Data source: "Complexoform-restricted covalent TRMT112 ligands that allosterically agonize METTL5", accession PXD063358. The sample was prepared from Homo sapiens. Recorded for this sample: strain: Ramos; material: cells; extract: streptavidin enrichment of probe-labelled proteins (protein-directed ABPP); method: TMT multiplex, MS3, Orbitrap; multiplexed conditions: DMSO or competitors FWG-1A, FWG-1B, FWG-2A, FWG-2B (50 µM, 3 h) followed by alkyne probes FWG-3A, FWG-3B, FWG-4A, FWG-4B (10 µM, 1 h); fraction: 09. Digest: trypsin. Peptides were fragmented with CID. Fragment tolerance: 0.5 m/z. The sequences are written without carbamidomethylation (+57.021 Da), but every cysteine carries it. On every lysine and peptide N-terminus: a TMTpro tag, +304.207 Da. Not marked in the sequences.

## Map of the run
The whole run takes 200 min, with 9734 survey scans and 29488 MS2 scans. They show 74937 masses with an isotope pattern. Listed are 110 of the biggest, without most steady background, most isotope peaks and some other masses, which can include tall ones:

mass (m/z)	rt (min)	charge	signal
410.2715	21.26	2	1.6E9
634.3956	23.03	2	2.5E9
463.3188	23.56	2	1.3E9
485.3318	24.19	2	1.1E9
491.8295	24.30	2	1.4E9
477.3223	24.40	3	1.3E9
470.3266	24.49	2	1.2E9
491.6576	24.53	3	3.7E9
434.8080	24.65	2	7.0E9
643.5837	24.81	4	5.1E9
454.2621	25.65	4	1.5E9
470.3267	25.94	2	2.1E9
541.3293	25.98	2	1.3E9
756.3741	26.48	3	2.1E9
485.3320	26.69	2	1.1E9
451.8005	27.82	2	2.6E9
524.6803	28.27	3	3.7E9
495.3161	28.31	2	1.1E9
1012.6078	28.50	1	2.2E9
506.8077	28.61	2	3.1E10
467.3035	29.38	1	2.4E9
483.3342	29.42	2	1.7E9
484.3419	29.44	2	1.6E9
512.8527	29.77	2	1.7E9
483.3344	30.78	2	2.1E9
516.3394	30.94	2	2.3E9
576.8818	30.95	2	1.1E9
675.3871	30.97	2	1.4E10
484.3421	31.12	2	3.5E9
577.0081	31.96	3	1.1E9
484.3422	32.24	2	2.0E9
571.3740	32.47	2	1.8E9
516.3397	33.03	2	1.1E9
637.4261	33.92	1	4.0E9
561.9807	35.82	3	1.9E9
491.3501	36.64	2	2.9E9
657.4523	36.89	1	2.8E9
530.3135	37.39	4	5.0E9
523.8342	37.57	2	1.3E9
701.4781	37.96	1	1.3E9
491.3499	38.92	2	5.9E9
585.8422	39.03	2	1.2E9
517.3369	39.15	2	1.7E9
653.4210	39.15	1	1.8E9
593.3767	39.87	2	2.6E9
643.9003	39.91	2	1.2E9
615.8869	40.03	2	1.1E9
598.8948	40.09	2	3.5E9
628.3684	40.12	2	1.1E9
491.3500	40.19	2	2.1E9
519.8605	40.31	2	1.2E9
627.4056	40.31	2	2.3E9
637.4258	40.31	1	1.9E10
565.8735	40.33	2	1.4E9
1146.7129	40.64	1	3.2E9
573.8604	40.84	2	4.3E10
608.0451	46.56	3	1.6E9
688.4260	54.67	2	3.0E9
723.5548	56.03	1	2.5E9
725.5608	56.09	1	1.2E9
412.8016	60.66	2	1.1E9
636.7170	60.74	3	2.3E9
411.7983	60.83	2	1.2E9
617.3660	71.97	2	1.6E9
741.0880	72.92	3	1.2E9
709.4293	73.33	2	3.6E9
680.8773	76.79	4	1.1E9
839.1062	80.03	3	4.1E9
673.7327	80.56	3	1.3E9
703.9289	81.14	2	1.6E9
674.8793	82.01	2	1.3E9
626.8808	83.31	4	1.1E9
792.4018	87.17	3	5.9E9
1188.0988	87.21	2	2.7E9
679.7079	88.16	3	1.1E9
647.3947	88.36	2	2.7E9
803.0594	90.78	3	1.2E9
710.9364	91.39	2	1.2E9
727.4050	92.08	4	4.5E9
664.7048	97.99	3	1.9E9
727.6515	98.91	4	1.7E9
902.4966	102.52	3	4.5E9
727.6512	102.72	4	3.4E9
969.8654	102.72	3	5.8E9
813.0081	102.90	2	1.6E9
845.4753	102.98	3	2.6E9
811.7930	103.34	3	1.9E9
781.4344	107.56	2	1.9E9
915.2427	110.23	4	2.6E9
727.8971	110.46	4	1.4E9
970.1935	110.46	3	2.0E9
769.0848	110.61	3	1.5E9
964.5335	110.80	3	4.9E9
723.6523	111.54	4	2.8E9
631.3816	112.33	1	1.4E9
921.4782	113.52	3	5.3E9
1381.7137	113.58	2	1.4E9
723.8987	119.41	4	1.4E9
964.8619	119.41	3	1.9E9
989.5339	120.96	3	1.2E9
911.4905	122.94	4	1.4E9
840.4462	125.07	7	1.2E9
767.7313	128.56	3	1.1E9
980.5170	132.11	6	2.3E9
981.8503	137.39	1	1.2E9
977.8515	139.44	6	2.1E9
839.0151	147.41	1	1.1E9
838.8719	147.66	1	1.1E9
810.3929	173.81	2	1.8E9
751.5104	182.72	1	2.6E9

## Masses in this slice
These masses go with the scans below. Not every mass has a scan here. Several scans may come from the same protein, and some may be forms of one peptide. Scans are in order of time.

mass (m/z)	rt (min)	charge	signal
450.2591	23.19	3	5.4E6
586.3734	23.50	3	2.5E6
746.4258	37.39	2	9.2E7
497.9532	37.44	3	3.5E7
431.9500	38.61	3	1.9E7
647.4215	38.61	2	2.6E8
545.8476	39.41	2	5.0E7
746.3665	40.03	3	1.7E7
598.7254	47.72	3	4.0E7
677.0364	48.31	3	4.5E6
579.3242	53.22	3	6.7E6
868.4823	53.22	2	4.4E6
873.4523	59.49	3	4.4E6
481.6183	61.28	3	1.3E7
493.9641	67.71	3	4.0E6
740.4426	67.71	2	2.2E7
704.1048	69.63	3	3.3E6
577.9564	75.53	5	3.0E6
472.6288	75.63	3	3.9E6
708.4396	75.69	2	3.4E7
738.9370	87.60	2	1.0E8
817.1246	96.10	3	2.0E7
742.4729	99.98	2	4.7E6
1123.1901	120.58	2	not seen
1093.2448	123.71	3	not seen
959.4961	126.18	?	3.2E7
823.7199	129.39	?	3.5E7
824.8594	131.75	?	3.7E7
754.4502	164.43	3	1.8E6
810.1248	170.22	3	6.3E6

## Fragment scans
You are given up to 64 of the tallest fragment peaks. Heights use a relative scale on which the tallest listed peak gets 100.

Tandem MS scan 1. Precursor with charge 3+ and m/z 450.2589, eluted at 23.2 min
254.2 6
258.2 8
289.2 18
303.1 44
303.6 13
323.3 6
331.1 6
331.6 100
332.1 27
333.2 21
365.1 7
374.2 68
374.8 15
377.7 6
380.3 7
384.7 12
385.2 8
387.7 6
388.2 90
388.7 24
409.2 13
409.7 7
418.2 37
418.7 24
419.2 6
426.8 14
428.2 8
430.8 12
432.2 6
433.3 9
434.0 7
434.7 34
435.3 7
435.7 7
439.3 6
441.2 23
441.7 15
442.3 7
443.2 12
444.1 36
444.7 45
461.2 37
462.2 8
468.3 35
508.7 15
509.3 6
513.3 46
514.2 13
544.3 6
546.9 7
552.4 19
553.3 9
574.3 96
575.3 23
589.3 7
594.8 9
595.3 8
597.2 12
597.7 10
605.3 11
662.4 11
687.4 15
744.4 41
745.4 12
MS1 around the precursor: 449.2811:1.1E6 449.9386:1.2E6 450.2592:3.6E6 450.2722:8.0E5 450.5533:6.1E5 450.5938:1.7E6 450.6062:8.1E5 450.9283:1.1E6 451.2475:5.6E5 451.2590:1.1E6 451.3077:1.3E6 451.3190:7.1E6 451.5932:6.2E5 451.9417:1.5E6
Possible sequences:
1. YHGILQASR (prob. 99%)
Interpreted peaks: 303.1 b_2(2+); 331.6 b_3(2+); 333.2 y_3; 388.2 b_4(2+); 441.2 y_8(2+); 461.2 y_4; 462.2 y_4 M+1; 468.3 b_1; 508.7 b_6(2+); 544.3 b_7(2+); 574.3 y_5; 575.3 y_5 M+1; 605.3 b_2; 662.4 b_3; 687.4 y_6; 744.4 y_7; 745.4 y_7 M+1

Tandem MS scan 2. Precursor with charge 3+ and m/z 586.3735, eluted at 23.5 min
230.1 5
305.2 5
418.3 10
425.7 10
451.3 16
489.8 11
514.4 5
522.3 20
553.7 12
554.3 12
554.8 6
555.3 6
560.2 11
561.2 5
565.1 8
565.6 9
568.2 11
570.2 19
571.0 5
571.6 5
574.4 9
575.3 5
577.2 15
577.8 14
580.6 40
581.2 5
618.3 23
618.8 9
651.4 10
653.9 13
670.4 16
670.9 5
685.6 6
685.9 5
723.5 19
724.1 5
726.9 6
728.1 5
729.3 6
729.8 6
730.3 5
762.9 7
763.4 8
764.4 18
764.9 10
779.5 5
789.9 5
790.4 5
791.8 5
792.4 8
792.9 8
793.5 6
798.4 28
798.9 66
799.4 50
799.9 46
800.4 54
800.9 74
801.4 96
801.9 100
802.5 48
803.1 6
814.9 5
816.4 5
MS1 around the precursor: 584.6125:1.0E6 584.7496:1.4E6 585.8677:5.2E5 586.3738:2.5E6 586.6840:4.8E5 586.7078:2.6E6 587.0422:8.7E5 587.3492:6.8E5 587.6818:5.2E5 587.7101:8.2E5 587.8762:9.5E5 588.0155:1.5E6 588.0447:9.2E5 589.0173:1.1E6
Possible sequences:
1. LKQQEAK (prob. 90%)
Interpreted peaks: 418.3 b_1; 425.7 b_2(2+); 451.3 y_1; 489.8 b_3(2+); 522.3 y_2; 554.3 b_4(2+); 580.6 prec-18(3+); 618.3 b_5(2+); 651.4 y_3; 653.9 b_6(2+); 670.4 y_6(2+); 779.5 y_4

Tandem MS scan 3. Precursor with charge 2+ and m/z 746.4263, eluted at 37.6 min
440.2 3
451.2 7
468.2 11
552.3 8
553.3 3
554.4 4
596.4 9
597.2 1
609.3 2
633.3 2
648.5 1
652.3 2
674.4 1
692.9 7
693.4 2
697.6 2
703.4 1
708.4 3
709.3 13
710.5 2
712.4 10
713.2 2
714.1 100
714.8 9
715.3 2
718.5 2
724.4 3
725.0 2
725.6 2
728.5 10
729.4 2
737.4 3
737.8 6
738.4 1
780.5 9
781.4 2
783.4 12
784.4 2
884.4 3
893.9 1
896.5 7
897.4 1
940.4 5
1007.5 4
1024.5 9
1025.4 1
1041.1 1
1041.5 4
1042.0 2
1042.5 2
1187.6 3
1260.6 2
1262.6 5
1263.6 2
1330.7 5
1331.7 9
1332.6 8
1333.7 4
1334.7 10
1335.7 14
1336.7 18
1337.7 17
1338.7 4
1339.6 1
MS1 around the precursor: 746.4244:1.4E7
Possible sequences:
1. YQLACTK (prob. 99%)
Interpreted peaks: 440.2 a_1; 451.2 y_1; 468.2 b_1; 552.3 y_2; 553.3 y_2 M+1; 596.4 b_2; 597.2 b_2 M+1; 709.3 b_3; 712.4 y_3; 713.2 y_3 M+1; 737.4 prec-18(2+); 780.5 b_4; 781.4 b_4 M+1; 783.4 y_4; 784.4 y_4 M+1; 896.5 y_5; 897.4 y_5 M+1; 940.4 b_5; 1007.5 y_6-17; 1024.5 y_6; 1025.4 y_6 M+1; 1041.5 b_6

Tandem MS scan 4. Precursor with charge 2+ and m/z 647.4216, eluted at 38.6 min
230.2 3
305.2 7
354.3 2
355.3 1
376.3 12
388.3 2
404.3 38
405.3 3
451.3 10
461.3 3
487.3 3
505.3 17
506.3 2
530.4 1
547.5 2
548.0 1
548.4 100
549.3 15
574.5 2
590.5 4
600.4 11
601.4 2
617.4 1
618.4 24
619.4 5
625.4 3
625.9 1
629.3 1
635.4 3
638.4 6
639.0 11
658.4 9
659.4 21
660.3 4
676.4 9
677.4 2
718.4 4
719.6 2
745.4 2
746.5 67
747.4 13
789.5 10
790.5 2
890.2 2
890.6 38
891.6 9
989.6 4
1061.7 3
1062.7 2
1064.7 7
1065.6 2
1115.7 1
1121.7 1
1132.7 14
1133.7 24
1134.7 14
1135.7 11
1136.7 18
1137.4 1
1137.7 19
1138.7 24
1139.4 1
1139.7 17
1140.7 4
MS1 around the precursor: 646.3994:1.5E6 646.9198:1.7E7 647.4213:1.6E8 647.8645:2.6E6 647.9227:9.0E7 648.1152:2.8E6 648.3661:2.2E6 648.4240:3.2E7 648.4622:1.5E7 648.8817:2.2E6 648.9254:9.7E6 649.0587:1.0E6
Possible sequences:
1. ISLGAPK (prob. 98%)
Interpreted peaks: 451.3 y_1; 487.3 b_2-18; 505.3 b_2; 506.3 b_2 M+1; 548.4 y_2; 549.3 y_2 M+1; 590.5 a_3; 600.4 b_3-18; 618.4 b_3; 619.4 y_3; 638.4 prec-18(2+); 658.4 y_4-18 or b_4-17; 659.4 y_4-17; 660.3 y_4-17 M+1; 676.4 y_4; 677.4 y_4 M+1; 718.4 a_5; 746.5 b_5; 747.4 b_5 M+1; 789.5 y_5; 790.5 y_5 M+1

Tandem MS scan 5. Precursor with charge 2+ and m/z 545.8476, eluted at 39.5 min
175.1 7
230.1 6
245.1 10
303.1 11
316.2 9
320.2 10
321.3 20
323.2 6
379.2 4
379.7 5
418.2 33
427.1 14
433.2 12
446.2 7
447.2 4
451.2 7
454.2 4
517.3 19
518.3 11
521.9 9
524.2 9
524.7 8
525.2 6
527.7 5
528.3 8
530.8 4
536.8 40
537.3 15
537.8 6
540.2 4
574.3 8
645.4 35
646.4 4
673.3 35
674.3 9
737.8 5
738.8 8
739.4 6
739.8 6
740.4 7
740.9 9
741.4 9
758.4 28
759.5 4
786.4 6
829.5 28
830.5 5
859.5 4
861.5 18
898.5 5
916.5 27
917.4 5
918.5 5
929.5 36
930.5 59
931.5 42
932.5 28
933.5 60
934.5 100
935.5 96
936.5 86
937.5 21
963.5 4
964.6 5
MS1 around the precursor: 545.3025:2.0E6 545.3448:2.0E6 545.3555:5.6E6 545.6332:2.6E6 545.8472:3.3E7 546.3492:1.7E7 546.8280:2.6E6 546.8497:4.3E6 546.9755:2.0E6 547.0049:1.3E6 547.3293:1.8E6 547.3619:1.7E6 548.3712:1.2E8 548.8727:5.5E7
Possible sequences:
1. LVQIASR (prob. 99%)
Interpreted peaks: 175.1 y_1; 245.1 y_2-17; 316.2 y_3-17; 418.2 b_1; 446.2 y_4; 517.3 b_2; 536.8 prec-18(2+); 574.3 y_5; 645.4 b_3; 646.4 b_3 M+1; 673.3 y_6; 674.3 y_6 M+1; 740.4 b_4-18; 741.4 b_4-17; 758.4 b_4; 759.5 b_4 M+1; 829.5 b_5; 830.5 b_5 M+1; 898.5 b_6-18; 916.5 b_6; 917.4 b_6 M+1

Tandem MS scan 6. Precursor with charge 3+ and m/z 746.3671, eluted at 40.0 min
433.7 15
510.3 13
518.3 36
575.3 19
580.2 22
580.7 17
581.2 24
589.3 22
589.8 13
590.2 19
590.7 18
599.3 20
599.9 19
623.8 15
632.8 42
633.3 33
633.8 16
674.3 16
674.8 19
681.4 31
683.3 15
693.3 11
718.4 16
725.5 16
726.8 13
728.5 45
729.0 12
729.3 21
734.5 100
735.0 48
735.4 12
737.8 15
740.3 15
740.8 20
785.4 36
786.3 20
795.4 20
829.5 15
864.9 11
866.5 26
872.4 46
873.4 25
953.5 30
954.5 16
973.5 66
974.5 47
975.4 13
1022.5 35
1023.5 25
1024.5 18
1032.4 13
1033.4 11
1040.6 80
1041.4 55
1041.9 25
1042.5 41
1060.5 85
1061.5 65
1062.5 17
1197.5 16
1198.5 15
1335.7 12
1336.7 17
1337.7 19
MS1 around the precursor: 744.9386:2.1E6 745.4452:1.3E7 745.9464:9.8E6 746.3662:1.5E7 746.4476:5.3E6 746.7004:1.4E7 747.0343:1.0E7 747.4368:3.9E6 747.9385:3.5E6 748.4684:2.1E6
Possible sequences:
1. NVYNASSHSTSGFASTFR (prob. 99%)
Interpreted peaks: 510.3 y_4; 518.3 b_2; 581.2 y_5; 589.3 b_8(2+); 599.3 y_11(2+); 623.8 b_9-18(2+); 632.8 b_9(2+); 674.3 b_10-18(2+); 681.4 b_3; 683.3 b_10(2+); 726.8 b_11(2+); 728.5 y_6; 785.4 y_7; 786.3 y_7 M+1; 795.4 b_4; 864.9 b_14(2+); 866.5 b_5; 872.4 y_8; 873.4 y_8 M+1; 953.5 b_6; 954.5 b_6 M+1; 973.5 y_9; 974.5 y_9 M+1; 1022.5 b_7-18; 1023.5 b_7-18 M+1; 1040.6 b_7; 1041.4 b_7 M+1; 1060.5 y_10; 1061.5 y_10 M+1; 1197.5 y_11; 1198.5 y_11 M+1

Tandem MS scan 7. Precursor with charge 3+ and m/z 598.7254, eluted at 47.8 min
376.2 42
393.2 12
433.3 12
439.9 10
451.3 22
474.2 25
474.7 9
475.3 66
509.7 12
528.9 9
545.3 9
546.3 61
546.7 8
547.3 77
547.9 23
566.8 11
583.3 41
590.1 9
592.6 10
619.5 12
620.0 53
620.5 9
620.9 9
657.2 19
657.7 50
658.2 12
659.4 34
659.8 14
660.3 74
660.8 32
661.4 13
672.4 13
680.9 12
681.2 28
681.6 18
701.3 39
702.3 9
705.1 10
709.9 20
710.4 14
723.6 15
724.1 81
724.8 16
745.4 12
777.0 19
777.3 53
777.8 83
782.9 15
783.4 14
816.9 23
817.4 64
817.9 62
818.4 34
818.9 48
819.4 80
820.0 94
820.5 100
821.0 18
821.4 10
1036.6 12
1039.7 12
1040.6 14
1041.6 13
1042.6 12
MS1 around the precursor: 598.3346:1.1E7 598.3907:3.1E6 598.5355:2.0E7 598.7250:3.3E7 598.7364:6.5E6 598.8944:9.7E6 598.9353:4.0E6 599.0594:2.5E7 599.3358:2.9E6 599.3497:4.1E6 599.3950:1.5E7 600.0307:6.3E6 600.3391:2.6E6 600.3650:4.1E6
Possible sequences:
1. AVPEPLKK (prob. 90%)
Interpreted peaks: 376.2 b_1; 451.3 y_1; 475.3 b_2; 547.3 y_4(2+); 660.3 y_6(2+); 672.4 b_7(2+); 701.3 b_4; 702.3 b_4 M+1; 709.9 y_7(2+)

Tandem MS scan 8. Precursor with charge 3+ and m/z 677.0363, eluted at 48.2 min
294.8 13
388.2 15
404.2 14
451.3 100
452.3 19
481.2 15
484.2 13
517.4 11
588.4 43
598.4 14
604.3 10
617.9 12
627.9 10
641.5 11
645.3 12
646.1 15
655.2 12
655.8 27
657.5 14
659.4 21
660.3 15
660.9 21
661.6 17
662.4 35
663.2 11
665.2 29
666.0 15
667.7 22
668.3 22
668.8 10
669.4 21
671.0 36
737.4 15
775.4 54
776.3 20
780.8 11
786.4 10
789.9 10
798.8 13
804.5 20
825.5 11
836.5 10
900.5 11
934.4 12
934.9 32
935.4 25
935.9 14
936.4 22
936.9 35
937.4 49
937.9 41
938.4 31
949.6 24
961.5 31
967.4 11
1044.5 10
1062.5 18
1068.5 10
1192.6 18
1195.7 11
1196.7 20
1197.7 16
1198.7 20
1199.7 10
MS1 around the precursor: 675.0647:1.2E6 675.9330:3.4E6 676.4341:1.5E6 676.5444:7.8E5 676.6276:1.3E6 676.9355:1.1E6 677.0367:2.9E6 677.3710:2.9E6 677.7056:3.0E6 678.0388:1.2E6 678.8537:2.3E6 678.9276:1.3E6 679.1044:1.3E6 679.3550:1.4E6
Possible sequences:
1. QTQLWTYESHK (prob. 99%)
Interpreted peaks: 294.8 y_2(2+); 451.3 y_1; 452.3 y_1 M+1; 481.2 b_5(2+); 484.2 y_5(2+); 588.4 y_2; 604.3 b_7-18(2+); 627.9 y_7(2+); 645.3 b_3-17; 662.4 b_3; 663.2 b_3 M+1; 671.0 prec-18(3+); 775.4 b_4; 776.3 b_4 M+1; 786.4 y_4-18; 789.9 b_10(2+) or y_10-18(2+); 798.8 y_10(2+); 804.5 y_4; 961.5 b_5; 967.4 y_5; 1044.5 b_6-18; 1062.5 b_6; 1068.5 y_6

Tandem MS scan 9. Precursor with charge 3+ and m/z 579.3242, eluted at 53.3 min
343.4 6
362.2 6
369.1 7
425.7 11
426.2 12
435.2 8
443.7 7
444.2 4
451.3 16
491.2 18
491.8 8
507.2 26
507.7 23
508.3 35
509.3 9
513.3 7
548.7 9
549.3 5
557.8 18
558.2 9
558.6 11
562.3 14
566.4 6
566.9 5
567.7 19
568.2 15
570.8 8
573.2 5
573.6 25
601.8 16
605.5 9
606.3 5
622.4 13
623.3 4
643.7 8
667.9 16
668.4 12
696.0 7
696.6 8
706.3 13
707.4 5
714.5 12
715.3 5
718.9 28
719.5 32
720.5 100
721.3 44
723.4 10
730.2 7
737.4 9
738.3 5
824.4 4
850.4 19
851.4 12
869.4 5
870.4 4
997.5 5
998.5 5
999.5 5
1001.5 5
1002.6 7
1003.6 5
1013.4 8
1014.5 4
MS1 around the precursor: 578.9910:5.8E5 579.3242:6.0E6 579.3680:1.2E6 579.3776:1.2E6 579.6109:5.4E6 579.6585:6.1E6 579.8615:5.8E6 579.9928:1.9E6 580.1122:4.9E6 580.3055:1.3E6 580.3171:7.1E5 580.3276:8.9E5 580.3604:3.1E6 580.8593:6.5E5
Possible sequences:
1. GNNFLYTNGK (prob. 99%)
Interpreted peaks: 362.2 b_1; 426.2 b_5(2+); 443.7 y_5(2+); 451.3 y_1; 491.2 y_2-17 or y_6-18(2+); 507.2 b_6(2+); 508.3 y_2; 509.3 y_2 M+1; 548.7 b_7-18(2+); 557.8 b_7(2+); 562.3 a_3; 622.4 y_3; 623.3 y_3 M+1; 706.3 y_4-17; 707.4 y_4-17 M+1; 723.4 y_4; 737.4 b_4; 738.3 b_4 M+1; 850.4 b_5; 851.4 b_5 M+1; 999.5 y_6; 1013.4 b_6; 1014.5 b_6 M+1

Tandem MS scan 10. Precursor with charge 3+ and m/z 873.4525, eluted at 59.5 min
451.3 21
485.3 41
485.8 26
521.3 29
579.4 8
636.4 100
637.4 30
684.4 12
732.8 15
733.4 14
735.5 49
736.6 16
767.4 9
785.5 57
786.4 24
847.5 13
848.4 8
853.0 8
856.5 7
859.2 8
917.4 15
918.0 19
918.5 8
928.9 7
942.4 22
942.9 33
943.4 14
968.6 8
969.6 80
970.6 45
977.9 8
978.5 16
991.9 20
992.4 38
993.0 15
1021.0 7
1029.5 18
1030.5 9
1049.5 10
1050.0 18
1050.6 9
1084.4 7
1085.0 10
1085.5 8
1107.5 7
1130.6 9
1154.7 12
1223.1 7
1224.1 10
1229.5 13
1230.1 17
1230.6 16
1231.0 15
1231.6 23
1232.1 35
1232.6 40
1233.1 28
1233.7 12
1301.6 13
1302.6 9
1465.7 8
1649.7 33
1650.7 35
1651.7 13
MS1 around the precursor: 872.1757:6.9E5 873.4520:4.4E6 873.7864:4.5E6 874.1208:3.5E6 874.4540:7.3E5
Possible sequences:
1. TDYTPFTGNYGQPHVGQK (prob. 99%)
Interpreted peaks: 451.3 y_1; 485.3 y_6(2+); 521.3 b_2; 579.4 y_2; 636.4 y_3; 637.4 y_3 M+1; 684.4 b_3; 735.5 y_4; 736.6 y_4 M+1; 767.4 b_4-18; 785.5 b_4; 786.4 b_4 M+1; 918.0 y_14(2+); 942.9 b_14(2+); 969.6 y_6; 970.6 y_6 M+1; 992.4 b_15(2+); 1021.0 b_16(2+); 1029.5 b_6; 1030.5 b_6 M+1; 1050.0 y_16(2+); 1085.0 b_17(2+); 1107.5 y_17(2+); 1130.6 b_7; 1154.7 y_8; 1301.6 b_9; 1302.6 b_9 M+1; 1649.7 b_12; 1650.7 b_12 M+1

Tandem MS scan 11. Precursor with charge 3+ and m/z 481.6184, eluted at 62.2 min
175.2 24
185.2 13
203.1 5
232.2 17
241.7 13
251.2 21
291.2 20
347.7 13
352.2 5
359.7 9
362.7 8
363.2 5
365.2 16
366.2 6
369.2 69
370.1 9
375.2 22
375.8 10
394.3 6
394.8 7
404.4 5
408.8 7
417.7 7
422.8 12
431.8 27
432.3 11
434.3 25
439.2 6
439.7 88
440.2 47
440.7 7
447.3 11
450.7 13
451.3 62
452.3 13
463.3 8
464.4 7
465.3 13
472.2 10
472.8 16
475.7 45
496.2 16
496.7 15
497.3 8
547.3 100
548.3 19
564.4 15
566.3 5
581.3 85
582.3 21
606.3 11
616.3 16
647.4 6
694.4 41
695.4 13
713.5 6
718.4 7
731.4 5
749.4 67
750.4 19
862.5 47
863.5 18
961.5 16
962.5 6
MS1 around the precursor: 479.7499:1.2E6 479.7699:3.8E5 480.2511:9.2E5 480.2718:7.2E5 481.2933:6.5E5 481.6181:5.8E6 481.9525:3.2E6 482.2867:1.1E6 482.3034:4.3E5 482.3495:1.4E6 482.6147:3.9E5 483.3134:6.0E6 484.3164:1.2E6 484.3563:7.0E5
Possible sequences:
1. EFNPSLK (prob. 95%)
Interpreted peaks: 375.2 y_4(2+); 432.3 y_5(2+); 434.3 b_1; 440.2 b_5(2+); 451.3 y_1; 452.3 y_1 M+1; 475.7 prec-18(3+); 547.3 y_2-17; 548.3 y_2-17 M+1; 564.4 y_2; 581.3 b_2; 582.3 b_2 M+1; 862.5 y_5; 863.5 y_5 M+1

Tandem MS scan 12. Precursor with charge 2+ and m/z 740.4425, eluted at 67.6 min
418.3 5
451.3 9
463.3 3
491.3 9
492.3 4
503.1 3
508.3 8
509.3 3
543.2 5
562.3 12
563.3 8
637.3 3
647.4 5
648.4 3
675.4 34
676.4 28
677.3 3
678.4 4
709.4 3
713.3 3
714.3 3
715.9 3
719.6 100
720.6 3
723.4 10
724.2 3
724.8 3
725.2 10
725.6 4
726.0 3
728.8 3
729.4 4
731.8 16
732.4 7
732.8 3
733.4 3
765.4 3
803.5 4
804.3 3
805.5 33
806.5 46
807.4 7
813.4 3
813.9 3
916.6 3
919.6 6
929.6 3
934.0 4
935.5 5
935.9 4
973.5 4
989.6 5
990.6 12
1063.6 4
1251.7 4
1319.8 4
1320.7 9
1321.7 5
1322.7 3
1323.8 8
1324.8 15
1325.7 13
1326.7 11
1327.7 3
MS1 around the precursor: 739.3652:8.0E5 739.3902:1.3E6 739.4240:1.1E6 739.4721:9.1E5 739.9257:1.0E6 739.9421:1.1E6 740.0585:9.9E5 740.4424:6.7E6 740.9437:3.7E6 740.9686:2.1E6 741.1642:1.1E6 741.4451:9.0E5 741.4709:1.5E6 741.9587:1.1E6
Possible sequences:
1. WAIPAEGK (prob. 98%)
Interpreted peaks: 451.3 y_1; 463.3 a_1; 491.3 b_1; 508.3 y_2; 509.3 y_2 M+1; 562.3 b_2; 637.3 y_3; 647.4 a_3; 675.4 b_3; 805.5 y_5; 989.6 y_7

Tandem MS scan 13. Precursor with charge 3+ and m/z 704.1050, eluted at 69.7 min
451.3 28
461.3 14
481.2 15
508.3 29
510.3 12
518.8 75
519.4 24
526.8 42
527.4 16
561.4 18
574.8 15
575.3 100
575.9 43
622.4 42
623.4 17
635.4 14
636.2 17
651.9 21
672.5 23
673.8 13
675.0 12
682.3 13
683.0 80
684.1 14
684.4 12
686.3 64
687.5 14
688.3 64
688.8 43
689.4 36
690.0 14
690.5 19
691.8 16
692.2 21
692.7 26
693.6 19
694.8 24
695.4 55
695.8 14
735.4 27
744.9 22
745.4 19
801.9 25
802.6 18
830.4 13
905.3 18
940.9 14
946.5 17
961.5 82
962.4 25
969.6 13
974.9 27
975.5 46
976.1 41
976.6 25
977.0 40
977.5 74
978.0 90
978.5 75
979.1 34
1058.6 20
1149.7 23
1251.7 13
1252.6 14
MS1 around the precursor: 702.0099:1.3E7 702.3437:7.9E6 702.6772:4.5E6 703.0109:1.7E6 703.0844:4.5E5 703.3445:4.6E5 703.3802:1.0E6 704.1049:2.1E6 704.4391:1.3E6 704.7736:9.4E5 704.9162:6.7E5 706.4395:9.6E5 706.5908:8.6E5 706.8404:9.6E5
Possible sequences:
1. KLGELPEINGK (prob. 99%)
Interpreted peaks: 451.3 y_1; 481.2 y_6(2+); 508.3 y_2; 518.8 b_4(2+); 575.3 b_5(2+); 622.4 y_3; 623.4 y_3 M+1; 688.3 b_7(2+); 735.4 y_4; 744.9 b_8(2+); 801.9 b_9(2+); 830.4 b_10(2+); 961.5 y_6; 962.4 y_6 M+1; 1149.7 b_5

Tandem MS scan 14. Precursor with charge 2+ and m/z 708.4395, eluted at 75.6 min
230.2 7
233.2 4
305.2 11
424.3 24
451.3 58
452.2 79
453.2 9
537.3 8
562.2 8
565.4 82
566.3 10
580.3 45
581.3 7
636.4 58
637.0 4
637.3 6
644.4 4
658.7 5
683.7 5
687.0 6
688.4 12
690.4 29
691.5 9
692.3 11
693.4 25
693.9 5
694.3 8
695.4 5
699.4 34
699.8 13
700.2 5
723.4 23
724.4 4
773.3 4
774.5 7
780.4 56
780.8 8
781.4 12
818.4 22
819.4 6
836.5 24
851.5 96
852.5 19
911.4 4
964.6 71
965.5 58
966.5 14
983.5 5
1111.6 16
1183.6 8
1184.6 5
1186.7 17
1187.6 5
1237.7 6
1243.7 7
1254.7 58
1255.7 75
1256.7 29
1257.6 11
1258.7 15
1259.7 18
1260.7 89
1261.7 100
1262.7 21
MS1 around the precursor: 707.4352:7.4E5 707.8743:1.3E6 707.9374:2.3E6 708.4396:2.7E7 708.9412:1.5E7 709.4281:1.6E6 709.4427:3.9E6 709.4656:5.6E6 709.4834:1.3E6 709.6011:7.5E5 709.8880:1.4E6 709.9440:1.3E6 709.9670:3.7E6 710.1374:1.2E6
Possible sequences:
1. FIASIEK (prob. 99%)
Interpreted peaks: 424.3 a_1; 451.3 y_1; 452.2 b_1; 453.2 b_1 M+1; 537.3 a_2; 562.2 y_2-18; 565.4 b_2; 566.3 b_2 M+1; 580.3 y_2; 581.3 y_2 M+1; 636.4 b_3; 693.4 y_3; 699.4 prec-18(2+); 723.4 b_4; 724.4 b_4 M+1; 780.4 y_4; 818.4 b_5-18; 819.4 b_5-18 M+1; 836.5 b_5; 851.5 y_5; 852.5 y_5 M+1; 964.6 y_6

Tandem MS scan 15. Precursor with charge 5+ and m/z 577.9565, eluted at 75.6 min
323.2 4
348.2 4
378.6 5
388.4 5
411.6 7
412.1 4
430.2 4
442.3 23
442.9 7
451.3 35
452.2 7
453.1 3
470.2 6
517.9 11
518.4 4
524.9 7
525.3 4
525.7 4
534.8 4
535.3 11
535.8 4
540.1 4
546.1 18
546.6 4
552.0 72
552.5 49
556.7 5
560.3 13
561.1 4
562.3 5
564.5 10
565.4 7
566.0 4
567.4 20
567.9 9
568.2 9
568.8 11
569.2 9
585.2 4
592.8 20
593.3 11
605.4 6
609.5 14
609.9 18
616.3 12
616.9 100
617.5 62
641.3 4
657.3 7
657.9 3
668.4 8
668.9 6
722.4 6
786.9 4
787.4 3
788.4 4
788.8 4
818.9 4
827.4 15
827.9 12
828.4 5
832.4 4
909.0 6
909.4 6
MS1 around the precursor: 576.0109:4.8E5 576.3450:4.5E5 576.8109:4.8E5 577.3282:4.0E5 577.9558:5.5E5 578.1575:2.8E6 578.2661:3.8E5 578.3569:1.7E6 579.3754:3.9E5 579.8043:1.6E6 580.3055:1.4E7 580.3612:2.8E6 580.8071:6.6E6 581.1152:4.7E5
Possible sequences:
1. KVVVVVPNEEDWKK (prob. 99%)
Interpreted peaks: 442.3 y_2(2+); 451.3 y_1; 452.2 y_1 M+1; 517.9 b_4(2+); 535.3 y_3(2+); 552.0 y_8(3+); 567.4 b_5(2+); 592.8 y_4(2+); 616.9 b_6(2+); 827.4 y_8(2+)

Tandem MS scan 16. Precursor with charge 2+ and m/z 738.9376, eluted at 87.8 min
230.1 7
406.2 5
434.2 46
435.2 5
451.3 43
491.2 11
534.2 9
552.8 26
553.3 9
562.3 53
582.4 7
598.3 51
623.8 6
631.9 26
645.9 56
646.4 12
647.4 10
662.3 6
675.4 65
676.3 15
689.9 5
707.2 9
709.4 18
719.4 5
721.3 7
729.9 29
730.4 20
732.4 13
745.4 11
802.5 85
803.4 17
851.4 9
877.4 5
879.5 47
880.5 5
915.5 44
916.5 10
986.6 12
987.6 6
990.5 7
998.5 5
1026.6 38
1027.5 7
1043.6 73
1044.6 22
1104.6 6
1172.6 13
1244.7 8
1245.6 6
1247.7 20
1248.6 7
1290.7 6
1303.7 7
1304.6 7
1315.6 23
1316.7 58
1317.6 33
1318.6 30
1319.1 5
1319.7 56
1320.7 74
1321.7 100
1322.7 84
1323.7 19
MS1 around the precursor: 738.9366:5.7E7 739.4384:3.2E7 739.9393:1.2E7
Possible sequences:
1. EGALGFFK (prob. 99%)
Interpreted peaks: 406.2 a_1; 434.2 b_1; 435.2 b_1 M+1; 451.3 y_1; 491.2 b_2; 534.2 a_3; 562.3 b_3; 598.3 y_2; 675.4 b_4; 676.3 b_4 M+1; 729.9 prec-18(2+); 732.4 b_5; 745.4 y_3; 802.5 y_4; 803.4 y_4 M+1; 851.4 a_6; 879.5 b_6; 880.5 b_6 M+1; 915.5 y_5; 916.5 y_5 M+1; 986.6 y_6; 987.6 y_6 M+1; 998.5 a_7; 1026.6 b_7; 1027.5 b_7 M+1; 1043.6 y_7; 1044.6 y_7 M+1

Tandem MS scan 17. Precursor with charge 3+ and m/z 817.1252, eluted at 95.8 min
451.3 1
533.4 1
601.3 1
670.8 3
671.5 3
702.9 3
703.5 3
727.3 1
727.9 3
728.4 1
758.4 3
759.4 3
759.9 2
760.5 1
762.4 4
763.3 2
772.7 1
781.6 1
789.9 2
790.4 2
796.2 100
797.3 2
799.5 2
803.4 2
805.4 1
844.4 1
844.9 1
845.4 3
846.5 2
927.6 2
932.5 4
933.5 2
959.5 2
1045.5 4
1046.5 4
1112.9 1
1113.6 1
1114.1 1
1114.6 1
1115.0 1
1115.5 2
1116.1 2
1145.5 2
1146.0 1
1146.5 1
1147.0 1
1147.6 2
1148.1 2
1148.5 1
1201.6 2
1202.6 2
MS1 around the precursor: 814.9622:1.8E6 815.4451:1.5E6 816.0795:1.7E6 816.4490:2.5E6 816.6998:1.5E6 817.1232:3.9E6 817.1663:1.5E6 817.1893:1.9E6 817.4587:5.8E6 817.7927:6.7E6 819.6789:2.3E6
Possible sequences: unidentified

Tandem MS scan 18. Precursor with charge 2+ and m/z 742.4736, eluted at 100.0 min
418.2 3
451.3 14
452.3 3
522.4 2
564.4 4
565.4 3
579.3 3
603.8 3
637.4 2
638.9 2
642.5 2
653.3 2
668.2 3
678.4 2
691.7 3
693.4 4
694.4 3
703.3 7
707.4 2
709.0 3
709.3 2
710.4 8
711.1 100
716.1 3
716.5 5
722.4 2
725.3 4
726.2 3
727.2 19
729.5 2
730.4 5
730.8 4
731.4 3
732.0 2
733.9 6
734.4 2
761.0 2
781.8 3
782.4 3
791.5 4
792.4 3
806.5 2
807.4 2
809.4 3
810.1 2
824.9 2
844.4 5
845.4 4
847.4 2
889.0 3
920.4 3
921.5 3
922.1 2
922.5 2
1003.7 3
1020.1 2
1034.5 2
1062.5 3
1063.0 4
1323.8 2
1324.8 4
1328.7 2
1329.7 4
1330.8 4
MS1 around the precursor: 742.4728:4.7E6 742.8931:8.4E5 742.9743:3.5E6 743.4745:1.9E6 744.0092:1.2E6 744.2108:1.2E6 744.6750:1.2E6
Possible sequences:
1. LM[Oxidation]LIELK (prob. 90%)
Interpreted peaks: 418.2 b_1; 451.3 y_1; 452.3 y_1 M+1; 564.4 y_2; 678.4 b_3; 693.4 y_3; 791.5 b_4; 806.5 y_4

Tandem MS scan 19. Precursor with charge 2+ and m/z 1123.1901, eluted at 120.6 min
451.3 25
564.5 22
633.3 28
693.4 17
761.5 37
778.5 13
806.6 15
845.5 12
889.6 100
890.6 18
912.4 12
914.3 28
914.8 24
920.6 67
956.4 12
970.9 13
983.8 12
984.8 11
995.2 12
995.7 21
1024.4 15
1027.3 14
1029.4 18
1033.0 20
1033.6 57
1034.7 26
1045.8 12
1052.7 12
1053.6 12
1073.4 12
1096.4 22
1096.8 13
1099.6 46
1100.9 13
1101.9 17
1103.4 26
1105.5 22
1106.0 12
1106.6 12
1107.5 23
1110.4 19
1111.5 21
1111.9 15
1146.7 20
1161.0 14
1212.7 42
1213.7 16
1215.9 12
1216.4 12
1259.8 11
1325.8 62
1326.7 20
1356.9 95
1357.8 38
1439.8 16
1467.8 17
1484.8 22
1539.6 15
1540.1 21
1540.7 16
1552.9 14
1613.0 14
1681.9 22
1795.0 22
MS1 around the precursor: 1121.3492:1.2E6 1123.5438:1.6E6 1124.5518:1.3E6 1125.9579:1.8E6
Possible sequences:
1. SQLQQPLLINLEIK (prob. 99%)
Interpreted peaks: 451.3 y_1; 564.5 y_2; 633.3 b_3; 693.4 y_3; 761.5 b_4; 806.6 y_4; 889.6 b_5; 890.6 b_5 M+1; 920.6 y_5; 1033.6 y_6; 1034.7 y_6 M+1; 1099.6 b_7; 1146.7 y_7; 1212.7 b_8; 1213.7 b_8 M+1; 1259.8 y_8; 1325.8 b_9; 1326.7 b_9 M+1; 1356.9 y_9; 1357.8 y_9 M+1; 1439.8 b_10; 1484.8 y_10; 1552.9 b_11; 1613.0 y_11; 1681.9 b_12; 1795.0 b_13

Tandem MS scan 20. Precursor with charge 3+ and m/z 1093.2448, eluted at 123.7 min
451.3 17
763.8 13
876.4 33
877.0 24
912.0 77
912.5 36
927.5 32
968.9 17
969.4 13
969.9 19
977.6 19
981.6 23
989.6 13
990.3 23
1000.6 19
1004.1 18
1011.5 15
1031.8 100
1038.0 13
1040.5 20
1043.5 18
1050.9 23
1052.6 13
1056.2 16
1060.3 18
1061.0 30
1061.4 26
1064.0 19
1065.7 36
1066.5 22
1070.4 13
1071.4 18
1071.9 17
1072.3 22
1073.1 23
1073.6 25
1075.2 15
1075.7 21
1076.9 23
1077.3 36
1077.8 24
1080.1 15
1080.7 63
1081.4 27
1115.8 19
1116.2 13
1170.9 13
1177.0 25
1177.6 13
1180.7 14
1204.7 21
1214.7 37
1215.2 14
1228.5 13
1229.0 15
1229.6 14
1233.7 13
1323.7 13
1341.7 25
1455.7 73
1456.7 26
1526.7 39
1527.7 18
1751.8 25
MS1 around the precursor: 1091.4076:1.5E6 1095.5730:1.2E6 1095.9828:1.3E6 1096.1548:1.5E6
Possible sequences:
1. TPSYSISSTLNPQAPEFILGCTASK (prob. 90%)
Interpreted peaks: 451.3 y_1; 876.4 b_14(2+); 912.0 y_14(2+); 927.5 y_6; 968.9 y_15(2+); 989.6 b_16(2+); 1040.5 y_7 or b_7; 1204.7 b_20(2+); 1228.5 b_9; 1323.7 b_10-18; 1341.7 b_10; 1455.7 b_11; 1456.7 b_11 M+1; 1526.7 y_11; 1527.7 y_11 M+1; 1751.8 b_14

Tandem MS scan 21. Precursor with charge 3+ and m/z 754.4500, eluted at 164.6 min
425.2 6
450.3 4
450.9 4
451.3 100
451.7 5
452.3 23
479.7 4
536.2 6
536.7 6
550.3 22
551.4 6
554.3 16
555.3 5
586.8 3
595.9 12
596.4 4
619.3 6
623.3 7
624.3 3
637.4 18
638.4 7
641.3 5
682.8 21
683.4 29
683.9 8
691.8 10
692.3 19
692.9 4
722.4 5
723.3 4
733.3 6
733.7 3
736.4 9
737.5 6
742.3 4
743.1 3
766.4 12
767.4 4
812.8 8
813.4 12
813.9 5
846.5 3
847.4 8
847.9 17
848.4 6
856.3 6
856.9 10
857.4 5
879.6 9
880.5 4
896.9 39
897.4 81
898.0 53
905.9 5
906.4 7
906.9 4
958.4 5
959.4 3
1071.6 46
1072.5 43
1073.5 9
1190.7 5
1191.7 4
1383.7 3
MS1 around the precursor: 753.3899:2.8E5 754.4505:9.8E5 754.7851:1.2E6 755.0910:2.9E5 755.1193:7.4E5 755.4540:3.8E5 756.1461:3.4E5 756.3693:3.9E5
Possible sequences:
1. QWPELIPTLIESVK (prob. 99%)
Interpreted peaks: 451.3 y_1; 550.3 y_2; 551.4 y_2 M+1; 595.9 y_8(2+); 619.3 b_2; 637.4 y_3; 638.4 y_3 M+1; 682.8 b_9-18(2+); 692.3 b_9(2+); 766.4 y_4; 767.4 y_4 M+1; 847.4 b_12-18(2+); 856.9 b_12(2+); 879.6 y_5; 880.5 y_5 M+1; 896.9 b_13-18(2+); 958.4 b_5; 959.4 b_5 M+1; 1071.6 b_6; 1190.7 y_8; 1191.7 y_8 M+1

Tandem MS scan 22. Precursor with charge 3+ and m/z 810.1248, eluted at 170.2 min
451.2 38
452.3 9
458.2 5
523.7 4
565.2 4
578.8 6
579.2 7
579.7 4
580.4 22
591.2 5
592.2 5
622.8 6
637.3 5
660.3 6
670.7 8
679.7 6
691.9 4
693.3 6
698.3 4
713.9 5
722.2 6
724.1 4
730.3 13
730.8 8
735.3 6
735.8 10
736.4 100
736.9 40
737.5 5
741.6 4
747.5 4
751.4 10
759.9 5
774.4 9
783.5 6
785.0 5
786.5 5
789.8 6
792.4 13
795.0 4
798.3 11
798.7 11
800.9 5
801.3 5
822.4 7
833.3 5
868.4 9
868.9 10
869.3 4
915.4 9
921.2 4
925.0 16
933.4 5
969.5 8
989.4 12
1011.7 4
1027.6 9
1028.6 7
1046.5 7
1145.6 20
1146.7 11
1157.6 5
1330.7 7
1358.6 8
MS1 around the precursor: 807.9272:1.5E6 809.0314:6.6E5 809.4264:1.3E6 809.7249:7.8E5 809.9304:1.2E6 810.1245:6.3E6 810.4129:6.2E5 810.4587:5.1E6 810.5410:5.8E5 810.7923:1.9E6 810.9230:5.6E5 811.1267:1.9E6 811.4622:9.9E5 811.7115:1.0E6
Possible sequences:
1. ELISWLVGQEFELEK (prob. 99%)
Interpreted peaks: 451.2 y_1; 452.3 y_1 M+1; 580.4 y_2; 660.3 b_3; 691.9 y_9(2+); 693.3 y_3; 730.3 b_10(2+); 747.5 b_4; 822.4 y_4; 868.9 b_12(2+); 915.4 b_5-18; 925.0 b_13(2+); 933.4 b_5; 969.5 y_5; 1046.5 b_6; 1145.6 b_7; 1146.7 b_7 M+1; 1330.7 b_9

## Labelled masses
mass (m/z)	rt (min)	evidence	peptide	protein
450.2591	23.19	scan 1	YHGILQASR	SLC25A19
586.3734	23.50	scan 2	LKQQEAK	SYNE2
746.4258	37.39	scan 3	YQLACTK	BACH2
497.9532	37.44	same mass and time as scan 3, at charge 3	YQLACTK	BACH2
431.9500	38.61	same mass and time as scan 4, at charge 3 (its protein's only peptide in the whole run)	ISLGAPK	RP1 (rests on one peptide)
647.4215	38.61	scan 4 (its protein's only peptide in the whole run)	ISLGAPK	RP1 (rests on one peptide)
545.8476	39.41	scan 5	LVQIASR	HNRNPUL2
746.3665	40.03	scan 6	NVYNASSHSTSGFASTFR	BACH2
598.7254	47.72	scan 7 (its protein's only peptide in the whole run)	AVPEPLKK	MTO1 (rests on one peptide)
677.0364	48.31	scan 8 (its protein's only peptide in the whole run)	QTQLWTYESHK	SLC25A40 (rests on one peptide)
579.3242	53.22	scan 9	GNNFLYTNGK	WDR1
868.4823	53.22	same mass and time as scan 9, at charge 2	GNNFLYTNGK	WDR1
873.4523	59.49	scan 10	TDYTPFTGNYGQPHVGQK	BACH2
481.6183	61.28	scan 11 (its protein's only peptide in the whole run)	EFNPSLK	PLB1 (rests on one peptide)
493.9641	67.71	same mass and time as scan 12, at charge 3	WAIPAEGK	SLC25A19
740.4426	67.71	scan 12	WAIPAEGK	SLC25A19
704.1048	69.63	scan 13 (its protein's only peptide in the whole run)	KLGELPEINGK	TFCP2 (rests on one peptide)
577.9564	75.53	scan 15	KVVVVVPNEEDWKK	HNRNPUL2
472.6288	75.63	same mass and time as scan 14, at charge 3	FIASIEK	SYNE2
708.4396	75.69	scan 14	FIASIEK	SYNE2
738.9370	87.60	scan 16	EGALGFFK	SLC25A19
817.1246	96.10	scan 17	unlabelled	-
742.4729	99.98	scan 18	LM[Oxidation]LIELK	SYNE2
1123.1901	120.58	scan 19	SQLQQPLLINLEIK	SYNE2
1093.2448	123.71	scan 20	TPSYSISSTLNPQAPEFILGCTASK	USP10
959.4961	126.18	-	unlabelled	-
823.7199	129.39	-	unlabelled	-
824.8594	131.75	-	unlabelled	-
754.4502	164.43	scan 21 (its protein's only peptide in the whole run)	QWPELIPTLIESVK	IPO11 (rests on one peptide)
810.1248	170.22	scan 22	ELISWLVGQEFELEK	SYNE2

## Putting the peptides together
- Scans 1, 12 and 16: 3 peptides of Mitochondrial thiamine pyrophosphate carrier (SLC25A19, Q9HC21). These scans cover residues 59-67, 205-212 and 276-283 of its 320 residues.
- Scans 2, 14, 18, 19 and 22: 5 peptides of Nesprin-2 (SYNE2, Q8WXH0). These scans cover residues 1912-1926, 2156-2162, 2563-2569, 3170-3183 and 5401-5407 of its 6885 residues.
- Scans 3, 6 and 10: 3 peptides of Transcription regulator protein BACH2 (BACH2, Q9BYV9). These scans cover residues 234-258 and 383-400 of its 841 residues.
- Scans 5 and 15: 2 peptides of Heterogeneous nuclear ribonucleoprotein U-like protein 2 (HNRNPUL2, Q1KMD3). These scans cover residues 522-528 and 558-571 of its 747 residues.